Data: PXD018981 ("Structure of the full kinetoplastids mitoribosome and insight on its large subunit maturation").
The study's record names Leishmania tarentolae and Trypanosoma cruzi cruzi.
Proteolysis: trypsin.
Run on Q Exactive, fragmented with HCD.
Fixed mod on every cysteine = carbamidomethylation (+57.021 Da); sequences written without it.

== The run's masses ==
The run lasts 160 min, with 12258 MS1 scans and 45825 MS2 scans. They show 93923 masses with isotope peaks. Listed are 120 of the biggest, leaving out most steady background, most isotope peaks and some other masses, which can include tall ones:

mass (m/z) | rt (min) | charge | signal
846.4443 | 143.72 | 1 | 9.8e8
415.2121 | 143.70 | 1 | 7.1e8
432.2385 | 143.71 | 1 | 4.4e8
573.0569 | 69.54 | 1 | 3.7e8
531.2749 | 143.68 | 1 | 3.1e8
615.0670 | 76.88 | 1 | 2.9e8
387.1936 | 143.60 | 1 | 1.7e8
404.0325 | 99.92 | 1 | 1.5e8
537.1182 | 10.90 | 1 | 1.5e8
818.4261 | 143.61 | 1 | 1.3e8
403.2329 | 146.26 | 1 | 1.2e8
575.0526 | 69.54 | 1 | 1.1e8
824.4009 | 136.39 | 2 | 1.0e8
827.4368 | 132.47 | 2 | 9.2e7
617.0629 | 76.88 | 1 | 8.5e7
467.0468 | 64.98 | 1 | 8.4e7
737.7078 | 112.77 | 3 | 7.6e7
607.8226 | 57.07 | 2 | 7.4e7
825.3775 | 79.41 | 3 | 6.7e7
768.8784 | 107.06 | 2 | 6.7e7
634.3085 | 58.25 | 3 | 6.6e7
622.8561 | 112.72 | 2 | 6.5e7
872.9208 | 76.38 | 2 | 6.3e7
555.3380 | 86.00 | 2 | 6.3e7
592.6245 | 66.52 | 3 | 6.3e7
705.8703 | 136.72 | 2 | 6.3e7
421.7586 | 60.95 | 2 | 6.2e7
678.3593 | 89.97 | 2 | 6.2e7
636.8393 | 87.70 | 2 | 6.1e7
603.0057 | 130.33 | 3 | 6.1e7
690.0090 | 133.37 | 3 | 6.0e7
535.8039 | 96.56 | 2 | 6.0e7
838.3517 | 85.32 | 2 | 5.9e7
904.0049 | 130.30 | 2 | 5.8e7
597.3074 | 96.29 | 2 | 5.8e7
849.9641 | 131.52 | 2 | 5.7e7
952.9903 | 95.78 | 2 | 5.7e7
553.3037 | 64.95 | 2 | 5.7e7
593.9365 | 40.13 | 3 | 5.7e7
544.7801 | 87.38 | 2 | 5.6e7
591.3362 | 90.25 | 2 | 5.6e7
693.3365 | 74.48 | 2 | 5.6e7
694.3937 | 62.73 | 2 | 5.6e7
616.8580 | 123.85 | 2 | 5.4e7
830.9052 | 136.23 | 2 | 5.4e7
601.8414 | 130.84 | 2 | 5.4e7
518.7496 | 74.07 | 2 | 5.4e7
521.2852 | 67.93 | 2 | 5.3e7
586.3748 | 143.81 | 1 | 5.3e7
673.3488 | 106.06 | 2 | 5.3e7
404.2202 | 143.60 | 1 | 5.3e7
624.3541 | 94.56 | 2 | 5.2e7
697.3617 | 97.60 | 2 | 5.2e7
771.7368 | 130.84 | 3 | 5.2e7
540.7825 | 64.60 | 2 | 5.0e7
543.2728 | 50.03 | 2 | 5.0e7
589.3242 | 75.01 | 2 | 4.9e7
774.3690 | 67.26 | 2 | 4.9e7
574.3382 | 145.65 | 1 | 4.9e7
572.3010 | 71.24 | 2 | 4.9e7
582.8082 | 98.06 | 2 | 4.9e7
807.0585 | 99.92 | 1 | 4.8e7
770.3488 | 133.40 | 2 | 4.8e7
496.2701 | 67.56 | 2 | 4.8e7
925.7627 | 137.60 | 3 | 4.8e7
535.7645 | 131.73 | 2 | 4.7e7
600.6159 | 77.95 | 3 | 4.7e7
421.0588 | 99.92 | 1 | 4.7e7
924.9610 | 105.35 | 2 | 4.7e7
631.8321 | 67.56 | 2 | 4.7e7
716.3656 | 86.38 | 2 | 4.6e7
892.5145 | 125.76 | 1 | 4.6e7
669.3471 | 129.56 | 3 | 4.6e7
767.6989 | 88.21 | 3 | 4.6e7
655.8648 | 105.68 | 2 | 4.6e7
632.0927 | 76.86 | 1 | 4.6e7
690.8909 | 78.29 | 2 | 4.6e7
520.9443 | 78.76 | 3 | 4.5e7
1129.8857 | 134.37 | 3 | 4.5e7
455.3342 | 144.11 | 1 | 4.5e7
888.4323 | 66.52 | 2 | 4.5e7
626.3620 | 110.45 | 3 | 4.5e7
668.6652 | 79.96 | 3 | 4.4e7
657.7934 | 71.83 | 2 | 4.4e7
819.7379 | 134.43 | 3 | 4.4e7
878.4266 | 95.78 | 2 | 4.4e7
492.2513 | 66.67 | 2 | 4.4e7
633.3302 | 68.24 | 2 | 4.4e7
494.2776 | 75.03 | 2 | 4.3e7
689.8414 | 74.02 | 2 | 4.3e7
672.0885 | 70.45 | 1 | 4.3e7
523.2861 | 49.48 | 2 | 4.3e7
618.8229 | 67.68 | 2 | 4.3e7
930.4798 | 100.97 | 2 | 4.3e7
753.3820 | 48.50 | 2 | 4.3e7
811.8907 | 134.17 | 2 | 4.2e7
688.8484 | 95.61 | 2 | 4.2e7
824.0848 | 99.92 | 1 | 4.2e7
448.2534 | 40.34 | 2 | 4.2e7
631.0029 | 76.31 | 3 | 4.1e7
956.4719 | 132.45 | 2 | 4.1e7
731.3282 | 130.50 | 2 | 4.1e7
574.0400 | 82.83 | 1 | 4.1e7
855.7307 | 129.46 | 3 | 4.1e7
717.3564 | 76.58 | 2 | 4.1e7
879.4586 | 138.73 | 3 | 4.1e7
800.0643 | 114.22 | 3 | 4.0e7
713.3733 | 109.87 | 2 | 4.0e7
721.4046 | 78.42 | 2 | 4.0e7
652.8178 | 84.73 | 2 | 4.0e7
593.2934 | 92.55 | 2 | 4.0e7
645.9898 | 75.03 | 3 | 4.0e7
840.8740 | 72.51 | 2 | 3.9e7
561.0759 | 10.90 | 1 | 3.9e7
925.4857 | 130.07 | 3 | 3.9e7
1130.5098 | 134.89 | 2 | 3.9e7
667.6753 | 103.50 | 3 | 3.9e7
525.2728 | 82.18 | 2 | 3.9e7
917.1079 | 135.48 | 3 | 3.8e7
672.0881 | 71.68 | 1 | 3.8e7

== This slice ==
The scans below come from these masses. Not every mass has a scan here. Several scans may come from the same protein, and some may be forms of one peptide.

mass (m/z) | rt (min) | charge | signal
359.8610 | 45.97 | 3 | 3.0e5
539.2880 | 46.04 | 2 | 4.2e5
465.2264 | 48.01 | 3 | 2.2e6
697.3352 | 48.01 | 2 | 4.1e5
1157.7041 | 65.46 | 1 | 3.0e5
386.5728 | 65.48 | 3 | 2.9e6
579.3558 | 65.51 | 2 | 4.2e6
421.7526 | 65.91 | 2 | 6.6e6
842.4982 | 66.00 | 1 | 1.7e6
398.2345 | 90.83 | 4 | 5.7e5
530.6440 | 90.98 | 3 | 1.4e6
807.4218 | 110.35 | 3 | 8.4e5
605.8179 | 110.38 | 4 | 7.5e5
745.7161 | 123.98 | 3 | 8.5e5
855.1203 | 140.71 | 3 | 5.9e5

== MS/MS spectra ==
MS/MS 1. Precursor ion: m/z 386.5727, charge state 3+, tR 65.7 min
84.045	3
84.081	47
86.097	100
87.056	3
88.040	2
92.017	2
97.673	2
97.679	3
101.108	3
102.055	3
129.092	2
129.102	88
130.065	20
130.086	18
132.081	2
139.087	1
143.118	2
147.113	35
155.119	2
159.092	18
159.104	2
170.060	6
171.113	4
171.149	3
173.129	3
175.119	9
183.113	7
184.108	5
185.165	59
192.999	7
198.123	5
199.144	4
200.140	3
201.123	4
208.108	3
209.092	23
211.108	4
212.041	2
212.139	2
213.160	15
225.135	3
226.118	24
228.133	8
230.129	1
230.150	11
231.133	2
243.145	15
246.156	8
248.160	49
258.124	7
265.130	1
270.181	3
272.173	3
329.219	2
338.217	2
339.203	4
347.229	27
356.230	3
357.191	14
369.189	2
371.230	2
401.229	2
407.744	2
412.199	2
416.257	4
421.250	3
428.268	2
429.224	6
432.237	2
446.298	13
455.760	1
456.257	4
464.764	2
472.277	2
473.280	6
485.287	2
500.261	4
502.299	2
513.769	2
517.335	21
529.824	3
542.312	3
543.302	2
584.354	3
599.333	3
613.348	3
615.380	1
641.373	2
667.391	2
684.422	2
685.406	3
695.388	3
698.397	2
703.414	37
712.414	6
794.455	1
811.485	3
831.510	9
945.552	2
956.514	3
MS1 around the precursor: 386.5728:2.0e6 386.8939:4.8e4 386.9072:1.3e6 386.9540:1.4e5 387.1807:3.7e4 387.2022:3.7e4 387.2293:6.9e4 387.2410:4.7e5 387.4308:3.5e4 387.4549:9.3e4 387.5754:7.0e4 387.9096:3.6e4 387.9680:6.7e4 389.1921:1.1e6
Peak annotations: 147.113 is y1 +K; 248.160 is y2 +T; 347.229 is y3 +V; 446.298 is y4 +V; 517.335 is y5 +A; 703.414 is y6 +W; 831.510 is y7 +K; 416.257 is y7 2+; 945.552 is y8 +N; 473.280 is y8 2+; 529.824 is y9 2+ +L; 213.160 is b2 +VL; 641.373 is b5 +NKW; 712.414 is b6 +A; 811.485 is b7 +V; 129.102 is y1-H2O; 130.086 is y1-NH3; 230.150 is y2-H2O; 231.133 is y2-NH3; 329.219 is y3-H2O; 685.406 is y6-H2O; 407.744 is y7-NH3 2+; 464.764 is y8-NH3 2+; 695.388 is b6-NH3; 794.455 is b7-NH3; 185.165 is a2; 684.422 is a6; 143.118 is internal-AV-CO; 171.113 is internal-AV; 171.149 is internal-VV-CO; 173.129 is internal-VT-CO; 183.113 is internal-VT-H2O; 199.144 is internal-VV; 200.140 is internal-LN-CO; 201.123 is internal-VT; 228.133 is internal-LN; 230.129 is internal-WA-CO; 243.145 is internal-NK; 258.124 is internal-WA; 270.181 is internal-AVV; 356.230 is internal-LNK; 357.191 is internal-WAV; 371.230 is internal-AVVT; 429.224 is internal-NKW; 456.257 is internal-WAVV; 485.287 is internal-KWAV; 500.261 is internal-NKWA; 542.312 is internal-LNKW; 84.081 is imm. K-NH3; 86.097 is imm. L/I; 87.056 is imm. N; 101.108 is imm. K; 159.092 is imm. W
Peptide: VLNKWAVVTK
Probability correct: 0.99

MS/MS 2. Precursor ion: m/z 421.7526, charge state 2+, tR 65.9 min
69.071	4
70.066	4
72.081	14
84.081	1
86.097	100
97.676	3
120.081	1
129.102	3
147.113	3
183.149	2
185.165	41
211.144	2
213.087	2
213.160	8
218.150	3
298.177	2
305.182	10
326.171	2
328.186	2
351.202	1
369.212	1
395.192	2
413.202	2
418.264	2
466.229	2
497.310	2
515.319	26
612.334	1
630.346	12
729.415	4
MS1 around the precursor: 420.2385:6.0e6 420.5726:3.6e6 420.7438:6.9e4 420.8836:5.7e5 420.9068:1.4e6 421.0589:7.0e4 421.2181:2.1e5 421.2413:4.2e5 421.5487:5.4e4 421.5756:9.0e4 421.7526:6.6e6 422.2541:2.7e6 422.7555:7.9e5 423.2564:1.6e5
Peak annotations: 147.113 is y1 +K; 218.150 is y2 +A; 305.182 is y3 +S; 418.264 is y4 +L; 515.319 is y5 +P; 630.346 is y6 +D; 729.415 is y7 +V; 213.160 is b2 +IV; 328.186 is b3 +D; 129.102 is y1-H2O; 497.310 is y5-H2O; 612.334 is y6-H2O; 185.165 is a2; 183.149 is internal-PL-CO; 211.144 is internal-PL; 213.087 is internal-DP; 298.177 is internal-PLS; 326.171 is internal-DPL; 369.212 is internal-PLSA; 413.202 is internal-DPLS; 70.066 is imm. P; 72.081 is imm. V; 84.081 is imm. K-NH3; 86.097 is imm. L/I
Peptide: IVDPLSAK
Probability correct: 0.99

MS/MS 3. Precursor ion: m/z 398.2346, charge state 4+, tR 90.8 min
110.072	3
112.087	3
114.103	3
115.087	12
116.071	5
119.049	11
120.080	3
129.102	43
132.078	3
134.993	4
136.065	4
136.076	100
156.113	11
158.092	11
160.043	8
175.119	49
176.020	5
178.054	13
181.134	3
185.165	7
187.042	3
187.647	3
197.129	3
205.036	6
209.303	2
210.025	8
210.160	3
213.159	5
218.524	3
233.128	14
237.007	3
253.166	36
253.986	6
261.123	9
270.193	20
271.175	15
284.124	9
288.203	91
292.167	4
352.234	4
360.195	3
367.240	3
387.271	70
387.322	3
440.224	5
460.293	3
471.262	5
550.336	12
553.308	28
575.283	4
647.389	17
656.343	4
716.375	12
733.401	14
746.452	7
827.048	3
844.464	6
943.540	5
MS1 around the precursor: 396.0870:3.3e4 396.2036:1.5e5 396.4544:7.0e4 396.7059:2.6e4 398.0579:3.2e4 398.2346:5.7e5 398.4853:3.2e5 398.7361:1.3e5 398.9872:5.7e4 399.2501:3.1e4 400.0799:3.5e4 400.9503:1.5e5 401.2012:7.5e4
Peak annotations: 175.119 is y1 +R; 288.203 is y2 +L; 387.271 is y3 +V; 550.336 is y4 +Y; 647.389 is y5 +P; 746.452 is y6 +V; 270.193 is b2 +LR; 367.240 is b3 +P; 553.308 is b5 +AD; 716.375 is b6 +Y; 844.464 is b7 +K; 943.540 is b8 +V; 158.092 is y1-NH3; 271.175 is y2-NH3; 253.166 is b2-NH3; 185.165 is internal-VL-CO; 197.129 is internal-VP; 213.159 is internal-VL; 233.128 is internal-PY-CO; 261.123 is internal-PY; 284.124 is internal-PAD; 292.167 is internal-YK; 360.195 is internal-VPY; 440.224 is internal-RPAD; 575.283 is internal-PADYK; 112.087 is imm. R-NH3; 136.076 is imm. Y
Peptide: LRPADYKVPYVLR
Probability correct: 0.99

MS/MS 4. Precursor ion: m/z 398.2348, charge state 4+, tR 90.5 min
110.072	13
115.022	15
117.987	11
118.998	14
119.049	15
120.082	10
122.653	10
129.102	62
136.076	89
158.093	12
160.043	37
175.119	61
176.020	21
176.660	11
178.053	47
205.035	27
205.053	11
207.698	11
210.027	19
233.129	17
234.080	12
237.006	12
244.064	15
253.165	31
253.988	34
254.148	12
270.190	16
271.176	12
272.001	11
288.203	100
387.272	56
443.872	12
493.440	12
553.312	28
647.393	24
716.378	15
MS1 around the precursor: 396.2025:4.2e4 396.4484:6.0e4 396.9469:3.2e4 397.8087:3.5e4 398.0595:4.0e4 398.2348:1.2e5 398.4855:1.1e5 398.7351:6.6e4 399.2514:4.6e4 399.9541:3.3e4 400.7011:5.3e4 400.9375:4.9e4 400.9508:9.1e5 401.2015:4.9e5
Same precursor as scan 3 and at about the same time. Recurring here: that scan's b2, b5, b6, y1, y2, y3 and y5.
Peak annotations: 175.119 is y1 +R; 288.203 is y2 +L; 387.272 is y3 +V; 647.393 is y5 +PY; 270.190 is b2 +LR; 553.312 is b5 +PAD; 716.378 is b6 +Y; 158.093 is y1-NH3; 271.176 is y2-NH3; 253.165 is b2-NH3; 136.076 is imm. Y
Peptide: LRPADYKVPYVLR
Probability correct: 0.99

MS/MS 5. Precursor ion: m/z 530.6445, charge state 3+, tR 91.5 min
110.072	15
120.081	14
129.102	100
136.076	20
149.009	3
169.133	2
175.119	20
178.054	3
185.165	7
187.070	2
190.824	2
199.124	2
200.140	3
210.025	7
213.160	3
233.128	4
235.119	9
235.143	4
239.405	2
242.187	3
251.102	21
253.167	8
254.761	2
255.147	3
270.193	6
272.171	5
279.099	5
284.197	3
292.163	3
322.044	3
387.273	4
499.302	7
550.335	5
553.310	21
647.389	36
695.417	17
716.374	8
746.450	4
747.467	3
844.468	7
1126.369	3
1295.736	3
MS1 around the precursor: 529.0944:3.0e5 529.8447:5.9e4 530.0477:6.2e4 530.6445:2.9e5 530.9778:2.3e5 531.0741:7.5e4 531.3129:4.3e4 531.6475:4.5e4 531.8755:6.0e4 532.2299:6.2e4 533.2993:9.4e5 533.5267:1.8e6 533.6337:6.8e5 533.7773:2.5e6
The same neutral mass as scan 4, in a different charge state. Recurring here: that scan's b2, b5, b6, y1, y3 and y5.
Peak annotations: 175.119 is y1 +R; 387.273 is y3 +VL; 550.335 is y4 +Y; 647.389 is y5 +P; 746.450 is y6 +V; 270.193 is b2 +LR; 553.310 is b5 +PAD; 716.374 is b6 +Y; 844.468 is b7 +K; 253.167 is b2-NH3; 136.076 is imm. Y
Peptide: LRPADYKVPYVLR
Probability correct: 0.99

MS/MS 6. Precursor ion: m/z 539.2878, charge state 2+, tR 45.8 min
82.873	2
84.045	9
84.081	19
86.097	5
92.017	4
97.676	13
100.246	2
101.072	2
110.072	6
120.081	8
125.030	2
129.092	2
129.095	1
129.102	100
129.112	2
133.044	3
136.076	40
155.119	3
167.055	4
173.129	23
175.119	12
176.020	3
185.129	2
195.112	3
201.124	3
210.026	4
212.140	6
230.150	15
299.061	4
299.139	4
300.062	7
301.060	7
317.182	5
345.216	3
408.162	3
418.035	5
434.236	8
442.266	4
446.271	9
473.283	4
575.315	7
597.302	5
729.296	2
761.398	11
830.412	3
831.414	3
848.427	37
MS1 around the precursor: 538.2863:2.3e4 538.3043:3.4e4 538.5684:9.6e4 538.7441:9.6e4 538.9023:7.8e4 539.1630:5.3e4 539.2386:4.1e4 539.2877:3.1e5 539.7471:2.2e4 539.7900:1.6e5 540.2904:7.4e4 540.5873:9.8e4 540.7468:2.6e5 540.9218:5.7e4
Peak annotations: 175.119 is y1 +R; 446.271 is y4 +TAV; 575.315 is y5 +E; 761.398 is y6 +W; 848.427 is y7 +S; 230.150 is b2 +TK; 317.182 is b3 +S; 830.412 is y7-H2O; 212.140 is b2-H2O; 84.045 is imm. E-H2O; 84.081 is imm. K-NH3; 129.112 is imm. R; 831.414 is y7-H2O iso1
Peptide: TKSWETAVR
Probability correct: 0.99

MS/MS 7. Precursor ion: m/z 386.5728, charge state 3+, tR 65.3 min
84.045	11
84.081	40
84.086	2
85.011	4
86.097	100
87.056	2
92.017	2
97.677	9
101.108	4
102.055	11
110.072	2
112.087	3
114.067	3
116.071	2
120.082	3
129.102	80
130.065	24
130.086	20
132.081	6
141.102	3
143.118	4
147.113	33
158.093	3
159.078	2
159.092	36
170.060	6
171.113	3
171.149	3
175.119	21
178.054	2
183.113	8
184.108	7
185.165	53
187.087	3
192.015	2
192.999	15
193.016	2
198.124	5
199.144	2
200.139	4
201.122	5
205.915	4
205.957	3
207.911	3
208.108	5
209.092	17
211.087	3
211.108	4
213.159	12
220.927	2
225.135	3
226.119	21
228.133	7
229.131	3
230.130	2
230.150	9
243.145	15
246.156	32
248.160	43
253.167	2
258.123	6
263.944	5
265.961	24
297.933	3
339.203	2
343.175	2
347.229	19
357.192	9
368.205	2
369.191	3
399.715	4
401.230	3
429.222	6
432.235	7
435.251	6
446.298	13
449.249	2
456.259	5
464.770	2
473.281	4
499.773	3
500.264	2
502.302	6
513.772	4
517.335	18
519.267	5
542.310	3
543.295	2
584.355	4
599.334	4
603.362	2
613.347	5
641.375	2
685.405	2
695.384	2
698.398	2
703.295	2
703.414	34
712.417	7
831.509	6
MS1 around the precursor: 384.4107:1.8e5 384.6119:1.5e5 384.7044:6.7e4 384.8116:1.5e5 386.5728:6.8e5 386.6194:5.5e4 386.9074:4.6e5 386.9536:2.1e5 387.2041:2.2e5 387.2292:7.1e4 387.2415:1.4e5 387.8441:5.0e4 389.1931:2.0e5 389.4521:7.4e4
Same precursor as scan 1 and at about the same time. Recurring here: scan 1's y1, y2, y3, y4, y5, y6, y7 and y8 2+.
Peak annotations: 147.113 is y1 +K; 248.160 is y2 +T; 347.229 is y3 +V; 446.298 is y4 +V; 517.335 is y5 +A; 703.414 is y6 +W; 831.509 is y7 +K; 473.281 is y8 2+ +N; 213.159 is b2 +VL; 641.375 is b5 +NKW; 712.417 is b6 +A; 129.102 is y1-H2O; 130.086 is y1-NH3; 230.150 is y2-H2O; 116.071 is y2-NH3 2+; 685.405 is y6-H2O; 464.770 is y8-NH3 2+; 695.384 is b6-NH3; 185.165 is a2; 143.118 is internal-AV-CO; 171.113 is internal-AV; 171.149 is internal-VV-CO; 183.113 is internal-VT-H2O; 199.144 is internal-VV; 200.139 is internal-LN-CO; 201.122 is internal-VT; 228.133 is internal-LN; 230.130 is internal-WA-CO; 243.145 is internal-NK; 258.123 is internal-WA; 357.192 is internal-WAV; 429.222 is internal-NKW; 456.259 is internal-WAVV; 500.264 is internal-NKWA; 542.310 is internal-LNKW; 84.081 is imm. K-NH3; 86.097 is imm. L/I; 87.056 is imm. N; 101.108 is imm. K; 159.092 is imm. W
Peptide: VLNKWAVVTK
Probability correct: 0.99

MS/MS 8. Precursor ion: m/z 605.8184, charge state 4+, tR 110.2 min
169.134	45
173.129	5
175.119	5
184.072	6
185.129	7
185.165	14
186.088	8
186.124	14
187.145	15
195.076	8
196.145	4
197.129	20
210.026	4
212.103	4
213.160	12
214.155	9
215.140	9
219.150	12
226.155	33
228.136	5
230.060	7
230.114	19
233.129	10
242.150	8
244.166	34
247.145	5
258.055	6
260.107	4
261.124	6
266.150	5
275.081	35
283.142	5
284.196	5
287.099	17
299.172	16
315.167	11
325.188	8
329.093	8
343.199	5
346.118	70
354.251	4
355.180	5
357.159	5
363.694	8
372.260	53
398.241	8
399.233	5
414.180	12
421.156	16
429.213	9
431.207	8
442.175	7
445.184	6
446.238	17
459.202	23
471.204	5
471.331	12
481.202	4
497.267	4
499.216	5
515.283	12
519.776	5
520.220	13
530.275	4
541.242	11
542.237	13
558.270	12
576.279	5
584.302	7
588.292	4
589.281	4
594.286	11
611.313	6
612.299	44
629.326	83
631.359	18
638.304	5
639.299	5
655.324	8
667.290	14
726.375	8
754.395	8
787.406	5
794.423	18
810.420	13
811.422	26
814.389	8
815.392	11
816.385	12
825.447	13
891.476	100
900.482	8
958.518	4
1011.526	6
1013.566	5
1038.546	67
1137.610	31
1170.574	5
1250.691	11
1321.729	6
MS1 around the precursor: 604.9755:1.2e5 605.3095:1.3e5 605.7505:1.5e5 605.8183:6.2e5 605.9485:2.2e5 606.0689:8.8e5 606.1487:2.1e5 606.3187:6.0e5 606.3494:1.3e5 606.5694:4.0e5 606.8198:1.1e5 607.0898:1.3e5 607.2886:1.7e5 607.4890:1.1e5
Peak annotations: 372.260 is y3 +PKK; 471.331 is y4 +V; 631.359 is y5 +C; 794.423 is y6 +Y; 891.476 is y7 +P; 446.238 is y7 2+; 1038.546 is y8 +F; 519.776 is y8 2+; 1137.610 is y9 +V; 1250.691 is y10 +L; 1321.729 is y11 +A; 186.124 is b2 +GK; 315.167 is b3 +E; 515.283 is b5 +SL; 629.326 is b6 +N; 726.375 is b7 +P; 363.694 is b7 2+; 825.447 is b8 +V; 354.251 is y3-H2O; 497.267 is b5-H2O; 611.313 is b6-H2O; 612.299 is b6-NH3; 355.180 is b7-NH3 2+; 284.196 is internal-ALV; 299.172 is internal-NAL; 325.188 is internal-LNP; 346.118 is internal-CNA; 357.159 is internal-PVC; 398.241 is internal-NALV; 421.156 is internal-PYC; 445.184 is internal-VCNA; 459.202 is internal-CNAL; 471.204 is internal-NPVC; 520.220 is internal-PYCV; 542.237 is internal-PVCNA; 655.324 is internal-PVCNAL
Peptide: GKESLNPVCNALVFPYCVPKK
Probability correct: 0.98

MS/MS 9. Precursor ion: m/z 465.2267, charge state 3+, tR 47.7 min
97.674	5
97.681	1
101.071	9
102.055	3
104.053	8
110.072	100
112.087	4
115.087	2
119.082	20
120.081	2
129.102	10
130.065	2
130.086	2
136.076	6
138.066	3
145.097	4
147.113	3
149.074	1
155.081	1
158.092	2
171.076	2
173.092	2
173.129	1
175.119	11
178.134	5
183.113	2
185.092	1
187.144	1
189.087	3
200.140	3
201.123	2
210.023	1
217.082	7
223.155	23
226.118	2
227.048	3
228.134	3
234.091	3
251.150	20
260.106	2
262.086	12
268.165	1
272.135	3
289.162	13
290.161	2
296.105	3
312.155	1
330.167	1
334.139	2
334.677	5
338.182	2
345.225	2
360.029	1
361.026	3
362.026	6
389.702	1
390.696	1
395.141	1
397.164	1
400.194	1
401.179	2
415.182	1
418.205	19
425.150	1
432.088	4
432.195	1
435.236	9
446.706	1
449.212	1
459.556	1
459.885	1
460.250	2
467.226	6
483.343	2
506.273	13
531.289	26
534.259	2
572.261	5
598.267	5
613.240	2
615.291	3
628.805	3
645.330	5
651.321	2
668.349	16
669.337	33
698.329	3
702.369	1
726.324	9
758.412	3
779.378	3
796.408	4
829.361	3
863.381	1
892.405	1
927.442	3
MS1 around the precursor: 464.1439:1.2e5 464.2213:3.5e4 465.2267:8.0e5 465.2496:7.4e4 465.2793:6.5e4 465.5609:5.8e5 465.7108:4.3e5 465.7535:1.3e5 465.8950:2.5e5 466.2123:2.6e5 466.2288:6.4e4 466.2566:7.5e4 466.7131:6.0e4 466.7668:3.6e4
Peak annotations: 175.119 is y1 +R; 289.162 is y2 +N; 418.205 is y3 +E; 531.289 is y4 +L; 668.349 is y5 +H; 334.677 is y5 2+; 796.408 is y6 +Q; 927.442 is y7 +M; 572.261 is y9 2+ +SE; 628.805 is y10 2+ +L; 251.150 is b2 +HL; 338.182 is b3 +S; 467.226 is b4 +E; 598.267 is b5 +M; 726.324 is b6 +Q; 863.381 is b7 +H; 432.195 is b7 2+; 158.092 is y1-NH3; 272.135 is y2-NH3; 400.194 is y3-H2O; 401.179 is y3-NH3; 651.321 is y5-NH3; 779.378 is y6-NH3; 389.702 is y6-H2O 2+; 449.212 is b4-H2O; 223.155 is a2; 698.329 is a6; 173.129 is internal-LS-CO; 183.113 is internal-LS-H2O; 189.087 is internal-SE-CO; 201.123 is internal-LS; 217.082 is internal-SE; 260.106 is internal-MQ; 312.155 is internal-LSE-H2O; 330.167 is internal-LSE; 397.164 is internal-MQH; 101.071 is imm. Q; 102.055 is imm. E; 104.053 is imm. M; 110.072 is imm. H; 112.087 is imm. R-NH3
Peptide: HLSEMQHLENR
Probability correct: 0.99

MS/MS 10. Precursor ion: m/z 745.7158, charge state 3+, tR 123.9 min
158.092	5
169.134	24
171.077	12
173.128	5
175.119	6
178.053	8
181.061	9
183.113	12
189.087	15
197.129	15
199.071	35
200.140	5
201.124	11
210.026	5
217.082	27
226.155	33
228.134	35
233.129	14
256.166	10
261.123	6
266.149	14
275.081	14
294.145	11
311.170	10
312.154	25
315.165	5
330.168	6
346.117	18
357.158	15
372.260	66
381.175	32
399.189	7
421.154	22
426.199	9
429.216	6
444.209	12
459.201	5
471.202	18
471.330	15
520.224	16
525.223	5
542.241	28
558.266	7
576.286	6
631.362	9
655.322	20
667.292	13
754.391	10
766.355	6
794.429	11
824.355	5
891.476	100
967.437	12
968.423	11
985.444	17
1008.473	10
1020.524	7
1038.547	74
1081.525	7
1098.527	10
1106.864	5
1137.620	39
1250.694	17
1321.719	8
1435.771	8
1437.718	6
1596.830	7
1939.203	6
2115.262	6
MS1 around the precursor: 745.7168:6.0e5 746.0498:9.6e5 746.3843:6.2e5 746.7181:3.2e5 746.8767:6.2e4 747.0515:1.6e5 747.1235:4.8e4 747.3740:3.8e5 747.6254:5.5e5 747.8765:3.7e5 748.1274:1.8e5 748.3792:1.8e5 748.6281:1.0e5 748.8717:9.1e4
Compared with scan 8, this peptide measures about 185.12 Da lighter. Recurring here: that scan's y3, y4, y5, y6, y7, y8, y9 and y10. Shifted by that mass: scan 8's b5 to 330.168 (b3 here), b6 to 444.209 (b4 here).
Peak annotations: 372.260 is y3 +PKK; 471.330 is y4 +V; 631.362 is y5 +C; 794.429 is y6 +Y; 891.476 is y7 +P; 1038.547 is y8 +F; 1137.620 is y9 +V; 1250.694 is y10 +L; 1435.771 is y12 +NA; 217.082 is b2 +ES; 330.168 is b3 +L; 444.209 is b4 +N; 985.444 is b9; 1098.527 is b10 +L; 199.071 is b2-H2O; 312.154 is b3-H2O; 426.199 is b4-H2O; 967.437 is b9-H2O; 968.423 is b9-NH3; 189.087 is a2; 169.134 is internal-PV-CO; 173.128 is internal-SL-CO; 183.113 is internal-SL-H2O; 197.129 is internal-PV; 200.140 is internal-LN-CO; 201.124 is internal-SL; 226.155 is internal-PK; 228.134 is internal-LN; 233.129 is internal-PY-CO; 261.123 is internal-PY; 275.081 is internal-CN; 311.170 is internal-NPV; 315.165 is internal-SLN; 346.117 is internal-CNA; 357.158 is internal-PVC; 421.154 is internal-PYC; 459.201 is internal-CNAL; 471.202 is internal-NPVC; 520.224 is internal-PYCV; 542.241 is internal-PVCNA; 655.322 is internal-PVCNAL
Peptide: ESLNPVCNALVFPYCVPKK
Probability correct: 0.99

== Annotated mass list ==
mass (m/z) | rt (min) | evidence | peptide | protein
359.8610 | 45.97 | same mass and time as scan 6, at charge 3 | TKSWETAVR | Uncharacterized protein (A0A640KWH9)
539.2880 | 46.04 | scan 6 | TKSWETAVR | Uncharacterized protein (A0A640KWH9)
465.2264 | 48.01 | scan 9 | HLSEMQHLENR | Uncharacterized protein (A0A640KWH9)
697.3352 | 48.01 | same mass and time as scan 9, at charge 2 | HLSEMQHLENR | Uncharacterized protein (A0A640KWH9)
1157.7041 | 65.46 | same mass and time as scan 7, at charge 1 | VLNKWAVVTK | Uncharacterized protein (A0A640KWH9)
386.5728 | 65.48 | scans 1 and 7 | VLNKWAVVTK | Uncharacterized protein (A0A640KWH9)
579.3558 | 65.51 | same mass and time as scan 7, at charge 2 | VLNKWAVVTK | Uncharacterized protein (A0A640KWH9)
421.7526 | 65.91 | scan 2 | IVDPLSAK | Uncharacterized protein (A0A640KWH9)
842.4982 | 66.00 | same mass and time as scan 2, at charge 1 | IVDPLSAK | Uncharacterized protein (A0A640KWH9)
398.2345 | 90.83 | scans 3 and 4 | LRPADYKVPYVLR | Uncharacterized protein (A0A640KWH9)
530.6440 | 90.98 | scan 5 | LRPADYKVPYVLR | Uncharacterized protein (A0A640KWH9)
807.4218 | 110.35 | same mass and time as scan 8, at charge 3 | GKESLNPVCNALVFPYCVPKK | Uncharacterized protein (A0A640KWH9)
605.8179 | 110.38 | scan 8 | GKESLNPVCNALVFPYCVPKK | Uncharacterized protein (A0A640KWH9)
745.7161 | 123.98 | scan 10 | ESLNPVCNALVFPYCVPKK | Uncharacterized protein (A0A640KWH9)
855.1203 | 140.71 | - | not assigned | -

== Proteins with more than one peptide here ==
- Scans 1, 2, 3, 4, 5, 6, 7, 8, 9 and 10: 7 peptides of Uncharacterized protein (LtaPh_3663500, A0A640KWH9). These scans cover residues 2-11, 32-44, 51-61, 129-158 and 165-172 of its 185 residues.